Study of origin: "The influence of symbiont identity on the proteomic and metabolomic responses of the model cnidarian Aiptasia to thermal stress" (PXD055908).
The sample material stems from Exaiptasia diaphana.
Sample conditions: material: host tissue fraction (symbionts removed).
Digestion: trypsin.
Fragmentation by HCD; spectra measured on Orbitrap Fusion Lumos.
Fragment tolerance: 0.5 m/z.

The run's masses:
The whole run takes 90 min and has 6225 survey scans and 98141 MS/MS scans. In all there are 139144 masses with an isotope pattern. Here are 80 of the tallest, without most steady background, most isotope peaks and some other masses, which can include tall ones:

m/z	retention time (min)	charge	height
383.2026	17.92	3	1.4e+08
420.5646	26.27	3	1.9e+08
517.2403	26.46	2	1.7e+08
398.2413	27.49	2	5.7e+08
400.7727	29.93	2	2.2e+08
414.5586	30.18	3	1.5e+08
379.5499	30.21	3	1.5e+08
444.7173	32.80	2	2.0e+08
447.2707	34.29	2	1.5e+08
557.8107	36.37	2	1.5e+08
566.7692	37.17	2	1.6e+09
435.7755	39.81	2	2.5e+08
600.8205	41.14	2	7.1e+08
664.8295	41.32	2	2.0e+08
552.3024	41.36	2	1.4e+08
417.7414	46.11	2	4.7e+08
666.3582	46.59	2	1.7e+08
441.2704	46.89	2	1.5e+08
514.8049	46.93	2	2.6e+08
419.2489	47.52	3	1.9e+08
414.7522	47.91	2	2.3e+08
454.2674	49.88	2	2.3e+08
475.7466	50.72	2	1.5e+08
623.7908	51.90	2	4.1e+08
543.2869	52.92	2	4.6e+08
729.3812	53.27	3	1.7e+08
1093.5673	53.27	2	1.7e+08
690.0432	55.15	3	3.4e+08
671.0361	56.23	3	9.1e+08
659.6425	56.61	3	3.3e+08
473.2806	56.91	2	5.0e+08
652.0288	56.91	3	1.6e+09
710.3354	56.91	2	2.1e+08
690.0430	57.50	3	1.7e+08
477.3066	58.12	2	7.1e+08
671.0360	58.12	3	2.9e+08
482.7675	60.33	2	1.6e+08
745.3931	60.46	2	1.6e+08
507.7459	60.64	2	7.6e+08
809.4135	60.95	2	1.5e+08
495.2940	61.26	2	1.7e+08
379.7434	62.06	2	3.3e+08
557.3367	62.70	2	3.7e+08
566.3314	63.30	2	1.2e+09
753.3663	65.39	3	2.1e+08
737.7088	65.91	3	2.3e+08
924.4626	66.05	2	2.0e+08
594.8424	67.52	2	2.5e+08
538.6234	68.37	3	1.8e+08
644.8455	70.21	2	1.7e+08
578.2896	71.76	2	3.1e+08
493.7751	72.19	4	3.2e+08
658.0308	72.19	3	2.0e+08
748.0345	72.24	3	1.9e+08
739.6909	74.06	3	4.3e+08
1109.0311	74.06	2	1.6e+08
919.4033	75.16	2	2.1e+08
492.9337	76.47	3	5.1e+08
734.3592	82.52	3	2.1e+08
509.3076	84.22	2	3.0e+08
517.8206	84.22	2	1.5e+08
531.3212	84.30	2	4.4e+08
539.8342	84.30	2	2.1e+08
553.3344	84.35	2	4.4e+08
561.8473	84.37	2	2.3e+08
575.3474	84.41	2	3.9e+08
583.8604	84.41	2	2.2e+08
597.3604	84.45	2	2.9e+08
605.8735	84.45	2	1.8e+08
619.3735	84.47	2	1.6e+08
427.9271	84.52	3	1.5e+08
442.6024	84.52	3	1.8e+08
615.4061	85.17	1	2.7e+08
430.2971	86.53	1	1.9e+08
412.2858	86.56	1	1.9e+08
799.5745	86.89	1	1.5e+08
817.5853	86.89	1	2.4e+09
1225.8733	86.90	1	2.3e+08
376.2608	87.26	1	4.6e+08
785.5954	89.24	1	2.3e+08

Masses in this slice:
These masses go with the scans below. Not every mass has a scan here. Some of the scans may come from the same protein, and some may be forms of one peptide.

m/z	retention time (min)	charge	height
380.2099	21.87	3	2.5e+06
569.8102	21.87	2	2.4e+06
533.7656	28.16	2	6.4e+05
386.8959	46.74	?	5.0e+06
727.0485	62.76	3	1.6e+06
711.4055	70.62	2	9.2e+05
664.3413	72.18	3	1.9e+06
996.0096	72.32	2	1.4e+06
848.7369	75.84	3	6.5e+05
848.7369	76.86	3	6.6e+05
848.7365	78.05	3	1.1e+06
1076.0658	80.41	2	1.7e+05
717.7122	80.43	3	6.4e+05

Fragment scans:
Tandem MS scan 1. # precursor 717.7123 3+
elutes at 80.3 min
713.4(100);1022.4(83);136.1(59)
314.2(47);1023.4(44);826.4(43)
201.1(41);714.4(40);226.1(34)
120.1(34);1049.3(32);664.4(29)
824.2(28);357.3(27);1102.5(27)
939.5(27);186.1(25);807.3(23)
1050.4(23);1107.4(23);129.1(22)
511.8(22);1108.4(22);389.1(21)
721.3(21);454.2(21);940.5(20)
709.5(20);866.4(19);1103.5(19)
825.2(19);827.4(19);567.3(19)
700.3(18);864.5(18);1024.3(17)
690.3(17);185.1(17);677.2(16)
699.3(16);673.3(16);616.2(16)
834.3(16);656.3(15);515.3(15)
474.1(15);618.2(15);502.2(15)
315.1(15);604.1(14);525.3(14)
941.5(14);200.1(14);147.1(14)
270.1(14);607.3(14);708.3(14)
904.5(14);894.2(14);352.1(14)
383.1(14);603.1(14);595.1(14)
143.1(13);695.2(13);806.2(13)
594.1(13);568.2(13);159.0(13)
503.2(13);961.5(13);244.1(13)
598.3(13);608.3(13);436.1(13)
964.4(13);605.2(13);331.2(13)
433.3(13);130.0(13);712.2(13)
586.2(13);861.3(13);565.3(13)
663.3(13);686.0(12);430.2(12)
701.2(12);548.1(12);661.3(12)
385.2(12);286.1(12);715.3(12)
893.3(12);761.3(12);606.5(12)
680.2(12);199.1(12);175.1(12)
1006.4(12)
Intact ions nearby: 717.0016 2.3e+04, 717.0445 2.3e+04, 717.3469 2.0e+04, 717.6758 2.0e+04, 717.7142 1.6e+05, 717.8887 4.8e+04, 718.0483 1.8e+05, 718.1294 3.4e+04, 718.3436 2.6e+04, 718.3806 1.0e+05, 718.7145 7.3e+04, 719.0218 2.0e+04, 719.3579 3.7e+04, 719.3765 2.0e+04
Assigned peaks:
* 147.1 = y1
* 331.2 = y3
* 515.3 = y5
* 713.4 = y7
* 826.4 = y8
* 939.5 = y9
* 1102.5 = y10
* 664.4 = y12++
* 352.1 = b3
* 594.1 = b6
* 695.2 = b7
* 824.2 = b8
* 1049.3 = b10
* 525.3 = b10++
* 663.3 = b12++
* 677.2 = b7-H2O
* 806.2 = b8-H2O
* 893.3 = a9
* 616.2 = y6 or y11++
* 120.1 = immonium F
* 136.1 = immonium Y
* 714.4 = y7 M+1
* 825.2 = b8 M+1
* 827.4 = y8 M+1
* 940.5 = y9 M+1
* 1050.4 = b10 M+1
* 1103.5 = y10 M+1
Proposed peptide: M[Oxidation]GFAGNTEPQYIIPTAIAIK - 0.99
From: Actin-related protein 3 (A0A913XSP6)

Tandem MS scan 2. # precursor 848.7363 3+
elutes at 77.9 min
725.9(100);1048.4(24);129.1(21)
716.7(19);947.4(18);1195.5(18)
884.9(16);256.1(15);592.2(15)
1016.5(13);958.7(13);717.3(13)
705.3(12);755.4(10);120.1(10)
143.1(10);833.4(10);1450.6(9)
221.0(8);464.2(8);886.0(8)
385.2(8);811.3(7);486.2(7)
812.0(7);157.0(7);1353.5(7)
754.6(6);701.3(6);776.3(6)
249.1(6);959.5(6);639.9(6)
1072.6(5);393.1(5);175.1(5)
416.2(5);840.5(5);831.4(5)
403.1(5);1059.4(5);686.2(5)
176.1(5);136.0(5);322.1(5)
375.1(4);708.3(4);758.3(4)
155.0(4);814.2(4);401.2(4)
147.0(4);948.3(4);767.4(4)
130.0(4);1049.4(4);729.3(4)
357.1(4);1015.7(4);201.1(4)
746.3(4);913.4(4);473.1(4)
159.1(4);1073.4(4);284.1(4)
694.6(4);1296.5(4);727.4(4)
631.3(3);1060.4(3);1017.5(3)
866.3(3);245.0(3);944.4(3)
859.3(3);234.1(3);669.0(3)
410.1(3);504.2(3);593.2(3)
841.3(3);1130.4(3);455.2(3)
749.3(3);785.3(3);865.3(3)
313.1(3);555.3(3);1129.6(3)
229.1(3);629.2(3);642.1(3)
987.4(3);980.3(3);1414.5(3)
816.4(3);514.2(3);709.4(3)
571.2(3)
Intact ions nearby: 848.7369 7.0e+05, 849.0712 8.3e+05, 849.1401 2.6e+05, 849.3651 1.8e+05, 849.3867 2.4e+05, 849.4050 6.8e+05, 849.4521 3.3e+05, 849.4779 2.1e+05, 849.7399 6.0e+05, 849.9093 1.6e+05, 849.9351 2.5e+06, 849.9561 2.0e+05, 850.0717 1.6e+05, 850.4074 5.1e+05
Assigned peaks:
* 147.0 = y1
* 865.3 = y7
* 669.0 = y11++
* 725.9 = y12++
* 884.9 = y15++
* 958.7 = y16++
* 1016.5 = y17++
* 1072.6 = y18++
* 157.0 = b2
* 401.2 = b4
* 514.2 = b5
* 629.2 = b6
* 776.3 = b7
* 717.3 = y12-H2O++
* 758.3 = b7-H2O
* 129.1 = a2 or y1-H2O
* 120.1 = immonium F
* 136.0 = immonium Y
Proposed peptide: GVEDLDFFIGDE[Carbamidomethyl]AVDRPNYSTK - 0.35; or GVEDLDFFIGD[Carbamidomethyl]EAVDRPNYSTK - 0.25; or GVEDLDFFIGDEAVD[Carbamidomethyl]RPNYSTK - 0.10
The fragments leave the site open.
From: Actin-related protein 3 (A0A913XSP6), if the peptide is right

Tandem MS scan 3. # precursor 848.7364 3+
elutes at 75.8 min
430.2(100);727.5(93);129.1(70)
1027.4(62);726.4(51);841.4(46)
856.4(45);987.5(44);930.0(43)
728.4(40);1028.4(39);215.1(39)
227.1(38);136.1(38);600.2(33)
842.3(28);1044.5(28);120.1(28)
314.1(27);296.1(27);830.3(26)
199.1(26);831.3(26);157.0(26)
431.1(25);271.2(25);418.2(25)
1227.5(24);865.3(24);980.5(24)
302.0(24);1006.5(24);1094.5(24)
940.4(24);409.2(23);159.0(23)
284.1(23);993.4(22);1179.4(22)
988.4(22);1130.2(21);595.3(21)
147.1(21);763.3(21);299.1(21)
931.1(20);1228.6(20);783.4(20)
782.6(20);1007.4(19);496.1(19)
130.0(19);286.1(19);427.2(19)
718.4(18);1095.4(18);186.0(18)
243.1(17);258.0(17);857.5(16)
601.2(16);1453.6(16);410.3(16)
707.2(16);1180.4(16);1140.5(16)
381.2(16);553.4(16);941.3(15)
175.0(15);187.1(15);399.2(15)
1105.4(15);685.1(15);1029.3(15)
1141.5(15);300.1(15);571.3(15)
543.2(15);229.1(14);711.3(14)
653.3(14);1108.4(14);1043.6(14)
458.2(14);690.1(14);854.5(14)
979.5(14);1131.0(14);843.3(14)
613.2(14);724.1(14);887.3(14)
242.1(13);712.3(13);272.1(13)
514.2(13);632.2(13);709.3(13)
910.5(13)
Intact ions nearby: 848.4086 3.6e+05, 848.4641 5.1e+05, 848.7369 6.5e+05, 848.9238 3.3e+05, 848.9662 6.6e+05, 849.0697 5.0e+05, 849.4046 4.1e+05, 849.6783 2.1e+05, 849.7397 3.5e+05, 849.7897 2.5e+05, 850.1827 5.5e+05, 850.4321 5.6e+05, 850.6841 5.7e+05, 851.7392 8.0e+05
Assigned peaks:
* 147.1 = y1
* 709.3 = y6
* 865.3 = y7
* 726.4 = y13++
* 856.4 = y15++
* 930.0 = y16++
* 987.5 = y17++
* 1130.2 = y19++
* 157.0 = b2
* 286.1 = b3
* 458.2 = b4
* 571.3 = b5
* 1105.4 = b19++
* 129.1 = a2 or y1-H2O
* 980.5 = y8 or b8
* 120.1 = immonium F
* 136.1 = immonium Y
Proposed peptide: GVED[Carbamidomethyl]LDFFIGDEAVDRPNYSTK - 0.80; or GVE[Carbamidomethyl]DLDFFIGDEAVDRPNYSTK - 0.05
The fragments leave the site open.
From: Actin-related protein 3 (A0A913XSP6)

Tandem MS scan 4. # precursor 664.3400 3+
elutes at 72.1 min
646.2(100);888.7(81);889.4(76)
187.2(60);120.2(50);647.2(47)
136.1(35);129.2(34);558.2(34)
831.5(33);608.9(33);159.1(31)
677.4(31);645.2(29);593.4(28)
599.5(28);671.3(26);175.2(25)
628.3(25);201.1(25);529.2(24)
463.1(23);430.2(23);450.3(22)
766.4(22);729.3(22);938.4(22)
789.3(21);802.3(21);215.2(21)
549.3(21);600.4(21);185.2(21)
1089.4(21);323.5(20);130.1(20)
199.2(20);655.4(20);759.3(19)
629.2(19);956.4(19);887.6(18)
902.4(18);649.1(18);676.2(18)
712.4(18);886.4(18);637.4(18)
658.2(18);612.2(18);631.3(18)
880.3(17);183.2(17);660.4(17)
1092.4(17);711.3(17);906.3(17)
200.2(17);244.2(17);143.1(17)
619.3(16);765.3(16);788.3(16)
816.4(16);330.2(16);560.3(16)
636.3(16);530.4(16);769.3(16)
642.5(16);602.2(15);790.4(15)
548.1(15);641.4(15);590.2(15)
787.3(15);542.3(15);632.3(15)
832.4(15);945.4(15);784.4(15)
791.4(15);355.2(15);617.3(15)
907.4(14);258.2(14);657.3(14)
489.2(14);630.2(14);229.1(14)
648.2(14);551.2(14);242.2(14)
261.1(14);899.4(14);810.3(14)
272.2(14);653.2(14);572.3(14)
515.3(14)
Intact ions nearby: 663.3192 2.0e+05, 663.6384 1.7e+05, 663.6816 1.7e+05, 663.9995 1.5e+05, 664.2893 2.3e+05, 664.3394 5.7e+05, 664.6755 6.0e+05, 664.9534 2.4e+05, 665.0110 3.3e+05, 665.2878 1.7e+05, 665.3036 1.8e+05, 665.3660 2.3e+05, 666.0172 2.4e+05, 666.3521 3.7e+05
Assigned peaks:
* 175.2 = y1
* 549.3 = y5
* 646.2 = y6
* 759.3 = y7
* 906.3 = y8
* 229.1 = b2
* 187.2 = b4++
* 729.3 = b8
* 899.4 = b10
* 450.3 = b10++
* 956.4 = b11
* 355.2 = b4-H2O
* 201.1 = a2
* 120.2 = immonium F
* 647.2 = y6 M+1
Proposed peptide: EVSGASVVVAGEFLPGSTER - 0.99
From: K Homology domain-containing protein (A0A913Y9Q2)

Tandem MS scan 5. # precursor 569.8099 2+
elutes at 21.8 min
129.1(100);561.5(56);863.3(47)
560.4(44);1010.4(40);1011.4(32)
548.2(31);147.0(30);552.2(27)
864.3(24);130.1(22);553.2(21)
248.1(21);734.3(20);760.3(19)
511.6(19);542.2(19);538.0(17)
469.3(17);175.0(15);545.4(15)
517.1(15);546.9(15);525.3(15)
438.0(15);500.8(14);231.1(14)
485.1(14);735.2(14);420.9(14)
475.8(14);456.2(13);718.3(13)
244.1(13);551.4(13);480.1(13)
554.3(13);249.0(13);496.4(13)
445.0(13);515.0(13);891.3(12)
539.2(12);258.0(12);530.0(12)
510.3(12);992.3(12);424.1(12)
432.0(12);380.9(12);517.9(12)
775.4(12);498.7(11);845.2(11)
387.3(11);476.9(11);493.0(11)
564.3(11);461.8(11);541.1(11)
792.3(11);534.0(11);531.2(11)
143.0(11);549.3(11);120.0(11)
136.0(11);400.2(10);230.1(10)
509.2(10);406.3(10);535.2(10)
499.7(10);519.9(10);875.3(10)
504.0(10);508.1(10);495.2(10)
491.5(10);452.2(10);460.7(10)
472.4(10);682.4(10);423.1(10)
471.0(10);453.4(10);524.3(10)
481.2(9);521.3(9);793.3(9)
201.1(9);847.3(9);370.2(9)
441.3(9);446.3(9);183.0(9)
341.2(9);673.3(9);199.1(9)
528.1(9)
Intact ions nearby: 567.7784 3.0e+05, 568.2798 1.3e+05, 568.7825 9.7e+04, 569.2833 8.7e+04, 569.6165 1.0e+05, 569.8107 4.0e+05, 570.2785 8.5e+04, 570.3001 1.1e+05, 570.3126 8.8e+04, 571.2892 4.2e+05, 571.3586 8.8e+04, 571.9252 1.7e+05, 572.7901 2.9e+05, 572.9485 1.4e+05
Assigned peaks:
* 147.0 = y1
* 548.2 = y5
* 734.3 = y7
* 863.3 = y8
* 1010.4 = y9
* 792.3 = b7
* 891.3 = b8
* 129.1 = y1-H2O
* 230.1 = y2-H2O
* 231.1 = y2-NH3
* 258.0 = b2-H2O
* 248.1 = y2 or a2
* 560.4 = precursor-H2O++
* 120.0 = immonium F
* 549.3 = y5 M+1
* 864.3 = y8 M+1
* 1011.4 = y9 M+1
Proposed peptide: KFESVNSVTK - 0.99
From: Actin-related protein 3 (A0A913XSP6)

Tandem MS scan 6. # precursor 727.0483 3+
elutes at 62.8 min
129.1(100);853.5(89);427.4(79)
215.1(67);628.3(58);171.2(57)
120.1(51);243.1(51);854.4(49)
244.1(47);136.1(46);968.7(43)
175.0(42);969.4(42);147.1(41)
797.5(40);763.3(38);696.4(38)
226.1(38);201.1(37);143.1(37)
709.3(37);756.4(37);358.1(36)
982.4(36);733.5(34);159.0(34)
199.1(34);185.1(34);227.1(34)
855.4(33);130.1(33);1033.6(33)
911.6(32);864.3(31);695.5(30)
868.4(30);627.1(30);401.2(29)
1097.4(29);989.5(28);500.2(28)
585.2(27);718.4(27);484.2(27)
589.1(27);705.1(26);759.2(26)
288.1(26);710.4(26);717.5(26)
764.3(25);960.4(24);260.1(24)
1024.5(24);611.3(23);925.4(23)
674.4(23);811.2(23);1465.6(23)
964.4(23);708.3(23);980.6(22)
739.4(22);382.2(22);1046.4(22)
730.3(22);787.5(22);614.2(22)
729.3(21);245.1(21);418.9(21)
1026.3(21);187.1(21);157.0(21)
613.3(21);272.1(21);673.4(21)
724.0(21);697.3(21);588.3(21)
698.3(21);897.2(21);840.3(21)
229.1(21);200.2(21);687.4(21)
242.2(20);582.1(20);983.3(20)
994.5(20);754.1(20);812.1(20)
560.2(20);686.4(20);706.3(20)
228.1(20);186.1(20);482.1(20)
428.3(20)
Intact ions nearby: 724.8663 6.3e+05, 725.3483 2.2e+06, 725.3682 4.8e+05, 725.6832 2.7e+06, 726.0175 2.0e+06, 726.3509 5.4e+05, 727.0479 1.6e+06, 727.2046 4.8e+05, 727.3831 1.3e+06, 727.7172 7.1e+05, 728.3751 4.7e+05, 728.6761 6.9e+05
Assigned peaks:
* 175.0 = y1
* 288.1 = y2
* 401.2 = y3
* 201.1 = y3++
* 500.2 = y4
* 628.3 = y5
* 756.4 = y6
* 853.5 = y7
* 427.4 = y7++
* 982.4 = y8
* 1097.4 = y9
* 1465.6 = y13
* 733.5 = y13++
* 797.5 = y14++
* 911.6 = y16++
* 968.7 = y17++
* 1033.6 = y18++
* 243.1 = b2
* 358.1 = b3
* 868.4 = b8
* 484.2 = b9++
* 840.3 = b15++
* 157.0 = y1-H2O
* 611.3 = y5-NH3
* 739.4 = y6-NH3
* 964.4 = y8-H2O
* 1024.5 = y18-H2O++
* 215.1 = a2
* 854.4 = y7 M+1
* 983.3 = y8 M+1
Proposed peptide: LEDLDKPGVDDEPQQVLLR - 0.99
From: Regulator of nonsense transcripts 1-like (A0A913XIM2)

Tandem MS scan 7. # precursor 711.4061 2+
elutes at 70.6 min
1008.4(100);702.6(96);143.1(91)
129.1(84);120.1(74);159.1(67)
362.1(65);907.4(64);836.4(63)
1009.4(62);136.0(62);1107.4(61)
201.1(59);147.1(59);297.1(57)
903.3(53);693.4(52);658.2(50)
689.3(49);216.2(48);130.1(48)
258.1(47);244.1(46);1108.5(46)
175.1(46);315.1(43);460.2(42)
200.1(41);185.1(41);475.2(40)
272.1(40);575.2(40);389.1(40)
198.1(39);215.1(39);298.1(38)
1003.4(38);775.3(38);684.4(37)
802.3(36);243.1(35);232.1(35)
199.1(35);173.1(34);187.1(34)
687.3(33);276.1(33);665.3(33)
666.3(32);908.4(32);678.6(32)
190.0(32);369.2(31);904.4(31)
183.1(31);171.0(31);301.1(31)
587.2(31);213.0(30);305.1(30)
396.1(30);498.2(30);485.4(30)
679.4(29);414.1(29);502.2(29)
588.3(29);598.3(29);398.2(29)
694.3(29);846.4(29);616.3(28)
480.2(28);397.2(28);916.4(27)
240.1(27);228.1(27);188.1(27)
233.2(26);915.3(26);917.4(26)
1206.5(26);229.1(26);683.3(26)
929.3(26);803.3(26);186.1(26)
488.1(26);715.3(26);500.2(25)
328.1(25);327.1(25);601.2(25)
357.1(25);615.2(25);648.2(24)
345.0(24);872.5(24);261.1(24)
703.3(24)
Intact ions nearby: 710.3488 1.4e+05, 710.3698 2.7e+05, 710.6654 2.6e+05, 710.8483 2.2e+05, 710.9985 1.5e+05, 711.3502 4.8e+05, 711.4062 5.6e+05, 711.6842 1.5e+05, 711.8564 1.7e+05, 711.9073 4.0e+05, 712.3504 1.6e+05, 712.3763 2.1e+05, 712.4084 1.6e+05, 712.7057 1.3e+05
Assigned peaks:
* 147.1 = y1
* 362.1 = y3
* 475.2 = y4
* 588.3 = y5
* 689.3 = y6
* 836.4 = y7
* 907.4 = y8
* 1008.4 = y9
* 1107.4 = y10
* 1206.5 = y11
* 216.2 = b2
* 315.1 = b3
* 414.1 = b4
* 129.1 = y1-H2O
* 297.1 = b3-H2O
* 396.1 = b4-H2O
* 498.2 = b5-NH3
* 715.3 = b7-H2O
* 345.0 = y3-NH3 or y6++
* 702.6 = precursor-H2O++
* 120.1 = immonium F
* 908.4 = y8 M+1
* 1009.4 = y9 M+1
* 1108.5 = y10 M+1
Proposed peptide: QSVVTAFTLISQK - 0.99
From: K Homology domain-containing protein (A0A913Y9Q2)

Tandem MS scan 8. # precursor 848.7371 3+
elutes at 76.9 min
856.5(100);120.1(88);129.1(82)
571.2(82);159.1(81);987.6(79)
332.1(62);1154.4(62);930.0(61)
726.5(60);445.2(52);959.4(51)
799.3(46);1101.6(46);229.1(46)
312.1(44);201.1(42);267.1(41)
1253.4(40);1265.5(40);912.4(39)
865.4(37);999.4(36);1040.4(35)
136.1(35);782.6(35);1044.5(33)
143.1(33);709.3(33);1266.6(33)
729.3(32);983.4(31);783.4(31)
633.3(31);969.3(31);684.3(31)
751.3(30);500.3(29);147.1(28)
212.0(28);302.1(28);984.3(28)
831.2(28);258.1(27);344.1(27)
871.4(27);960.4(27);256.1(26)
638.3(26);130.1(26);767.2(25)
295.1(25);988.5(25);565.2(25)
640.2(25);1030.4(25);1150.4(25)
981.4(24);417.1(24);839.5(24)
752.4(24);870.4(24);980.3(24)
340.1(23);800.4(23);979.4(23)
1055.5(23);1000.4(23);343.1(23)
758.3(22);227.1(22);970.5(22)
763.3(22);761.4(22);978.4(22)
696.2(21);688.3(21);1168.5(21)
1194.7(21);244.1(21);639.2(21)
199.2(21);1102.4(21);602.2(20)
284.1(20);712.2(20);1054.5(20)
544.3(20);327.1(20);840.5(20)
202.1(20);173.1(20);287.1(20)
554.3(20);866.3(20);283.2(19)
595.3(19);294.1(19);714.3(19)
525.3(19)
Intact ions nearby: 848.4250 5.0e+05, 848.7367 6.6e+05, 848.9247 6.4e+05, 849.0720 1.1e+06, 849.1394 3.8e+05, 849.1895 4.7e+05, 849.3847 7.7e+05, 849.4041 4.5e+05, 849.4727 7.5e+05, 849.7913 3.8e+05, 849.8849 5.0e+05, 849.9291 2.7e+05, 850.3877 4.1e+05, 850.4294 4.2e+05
Assigned peaks:
* 147.1 = y1
* 709.3 = y6
* 865.4 = y7
* 640.2 = y11++
* 726.5 = y13++
* 856.5 = y15++
* 930.0 = y16++
* 987.6 = y17++
* 1044.5 = y18++
* 1101.6 = y19++
* 343.1 = b3
* 571.2 = b5
* 1265.5 = b11
* 633.3 = b11++
* 129.1 = y1-H2O
* 595.3 = y5-NH3
* 782.6 = b14++ or y14++
* 980.3 = b8 or y8
* 1150.4 = y10 or b10
* 120.1 = immonium F
* 136.1 = immonium Y
* 866.3 = y7 M+1
* 1266.6 = b11 M+1
Proposed peptide: [Carbamidomethyl]-GVEDLDFFIGDEAVDRPNYSTK - 0.60; or GVE[Carbamidomethyl]DLDFFIGDEAVDRPNYSTK - 0.25
The fragments leave the site open.
From: Actin-related protein 3 (A0A913XSP6)

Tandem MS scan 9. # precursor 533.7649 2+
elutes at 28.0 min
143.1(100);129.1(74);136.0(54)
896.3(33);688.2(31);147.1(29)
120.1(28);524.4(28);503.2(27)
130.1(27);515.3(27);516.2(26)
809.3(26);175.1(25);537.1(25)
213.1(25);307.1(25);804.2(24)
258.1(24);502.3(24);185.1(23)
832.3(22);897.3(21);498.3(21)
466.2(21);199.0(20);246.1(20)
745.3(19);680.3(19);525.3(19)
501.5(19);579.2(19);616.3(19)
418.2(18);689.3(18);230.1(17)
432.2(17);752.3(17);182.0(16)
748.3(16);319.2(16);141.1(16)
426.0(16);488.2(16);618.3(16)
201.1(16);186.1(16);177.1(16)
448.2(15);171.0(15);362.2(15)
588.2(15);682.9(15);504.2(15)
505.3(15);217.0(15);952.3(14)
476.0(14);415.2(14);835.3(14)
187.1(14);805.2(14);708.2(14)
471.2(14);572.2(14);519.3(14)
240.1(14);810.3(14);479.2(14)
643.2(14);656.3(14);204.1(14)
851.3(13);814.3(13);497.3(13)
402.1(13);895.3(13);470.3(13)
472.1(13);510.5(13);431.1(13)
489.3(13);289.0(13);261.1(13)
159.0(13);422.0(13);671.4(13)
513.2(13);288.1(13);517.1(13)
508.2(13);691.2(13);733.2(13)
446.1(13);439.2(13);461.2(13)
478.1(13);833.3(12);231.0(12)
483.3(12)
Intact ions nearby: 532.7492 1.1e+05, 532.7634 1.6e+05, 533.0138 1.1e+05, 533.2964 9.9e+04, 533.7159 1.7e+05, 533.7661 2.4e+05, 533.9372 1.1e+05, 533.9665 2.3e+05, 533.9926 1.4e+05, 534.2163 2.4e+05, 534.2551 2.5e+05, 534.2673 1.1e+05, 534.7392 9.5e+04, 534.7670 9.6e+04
Assigned peaks:
* 175.1 = y1
* 466.2 = y4
* 579.2 = y5
* 680.3 = y6
* 809.3 = y7
* 896.3 = y8
* 171.0 = b1
* 258.1 = b2
* 488.2 = b4
* 688.2 = b6
* 835.3 = b7
* 240.1 = b2-H2O
* 143.1 = a1
* 230.1 = a2
* 689.3 = b6 M+1
* 810.3 = y7 M+1
* 897.3 = y8 M+1
Proposed peptide: [Carbamidomethyl]-LSETLSM[Oxidation]GR - 0.90
From: Actin-related protein 3 (A0A913XSP6)

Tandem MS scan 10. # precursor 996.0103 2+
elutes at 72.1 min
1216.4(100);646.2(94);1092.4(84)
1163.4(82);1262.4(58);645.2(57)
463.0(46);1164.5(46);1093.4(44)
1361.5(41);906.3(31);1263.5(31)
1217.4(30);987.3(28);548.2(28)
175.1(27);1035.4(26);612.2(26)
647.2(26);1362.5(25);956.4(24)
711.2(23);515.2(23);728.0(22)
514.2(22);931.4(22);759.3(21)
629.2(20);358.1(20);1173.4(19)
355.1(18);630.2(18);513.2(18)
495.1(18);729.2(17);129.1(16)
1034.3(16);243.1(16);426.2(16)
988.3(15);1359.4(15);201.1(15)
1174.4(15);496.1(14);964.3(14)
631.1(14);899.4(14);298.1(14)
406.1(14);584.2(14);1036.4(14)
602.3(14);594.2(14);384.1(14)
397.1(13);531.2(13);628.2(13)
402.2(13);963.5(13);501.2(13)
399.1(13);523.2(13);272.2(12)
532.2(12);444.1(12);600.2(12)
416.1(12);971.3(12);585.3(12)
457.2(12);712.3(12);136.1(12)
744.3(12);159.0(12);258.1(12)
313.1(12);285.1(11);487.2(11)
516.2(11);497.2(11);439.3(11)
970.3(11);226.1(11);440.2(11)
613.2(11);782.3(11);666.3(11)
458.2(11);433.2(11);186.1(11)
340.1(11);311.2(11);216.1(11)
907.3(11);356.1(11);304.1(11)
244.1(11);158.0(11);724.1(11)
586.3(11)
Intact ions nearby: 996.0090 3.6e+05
Same neutral mass as scan 4, at another charge and at about the same time. Shared peaks include scan 4's b8, b10, b11, y1, y6, y7 and y8.
Assigned peaks:
* 175.1 = y1
* 304.1 = y2
* 646.2 = y6
* 759.3 = y7
* 906.3 = y8
* 1035.4 = y9
* 1092.4 = y10
* 1163.4 = y11
* 1262.4 = y12
* 1361.5 = y13
* 931.4 = y19++
* 444.1 = b5
* 630.2 = b7
* 729.2 = b8
* 899.4 = b10
* 956.4 = b11
* 158.0 = y1-NH3
* 628.2 = y6-H2O
* 629.2 = y6-NH3
* 355.1 = b4-H2O
* 513.2 = b6-H2O
* 612.2 = b7-H2O
* 711.2 = b8-H2O
* 201.1 = a2
* 416.1 = a5
* 602.3 = a7
* 613.2 = b7-H2O M+1
* 647.2 = y6 M+1
* 712.3 = b8-H2O M+1
* 907.3 = y8 M+1
* 1036.4 = y9 M+1
* 1093.4 = y10 M+1
* 1164.5 = y11 M+1
* 1263.5 = y12 M+1
* 1362.5 = y13 M+1
Proposed peptide: EVSGASVVVAGEFLPGSTER - 0.99
From: K Homology domain-containing protein (A0A913Y9Q2)

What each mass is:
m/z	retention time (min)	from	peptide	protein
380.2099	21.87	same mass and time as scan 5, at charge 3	KFESVNSVTK	Actin-related protein 3 (A0A913XSP6)
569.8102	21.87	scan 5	KFESVNSVTK	Actin-related protein 3 (A0A913XSP6)
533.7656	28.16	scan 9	[Carbamidomethyl]-LSETLSM[Oxidation]GR	Actin-related protein 3 (A0A913XSP6)
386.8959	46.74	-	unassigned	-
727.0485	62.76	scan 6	LEDLDKPGVDDEPQQVLLR	Regulator of nonsense transcripts 1-like (A0A913XIM2)
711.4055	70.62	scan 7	QSVVTAFTLISQK	K Homology domain-containing protein (A0A913Y9Q2)
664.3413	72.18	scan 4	EVSGASVVVAGEFLPGSTER	K Homology domain-containing protein (A0A913Y9Q2)
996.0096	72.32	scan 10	EVSGASVVVAGEFLPGSTER	K Homology domain-containing protein (A0A913Y9Q2)
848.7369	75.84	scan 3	GVED[Carbamidomethyl]LDFFIGDEAVDRPNYSTK (site uncertain)	Actin-related protein 3 (A0A913XSP6)
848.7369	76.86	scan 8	[Carbamidomethyl]-GVEDLDFFIGDEAVDRPNYSTK (site uncertain)	Actin-related protein 3 (A0A913XSP6)
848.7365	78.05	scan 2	GVEDLDFFIGDE[Carbamidomethyl]AVDRPNYSTK (only a guess)	Actin-related protein 3 (A0A913XSP6), if the peptide is right
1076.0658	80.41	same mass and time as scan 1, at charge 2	M[Oxidation]GFAGNTEPQYIIPTAIAIK	Actin-related protein 3 (A0A913XSP6)
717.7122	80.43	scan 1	M[Oxidation]GFAGNTEPQYIIPTAIAIK	Actin-related protein 3 (A0A913XSP6)

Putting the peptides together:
- Scans 1, 3, 5, 8 and 9: 4 peptides of Actin-related protein 3 (A0A913XSP6). These scans cover residues 19-38, 54-75, 255-264 and 349-357 of its 418 residues. Scan 2 may belong here too.
- Scans 4, 7 and 10: 2 peptides of K Homology domain-containing protein (A0A913Y9Q2). These scans cover residues 80-92 and 136-155 of its 345 residues.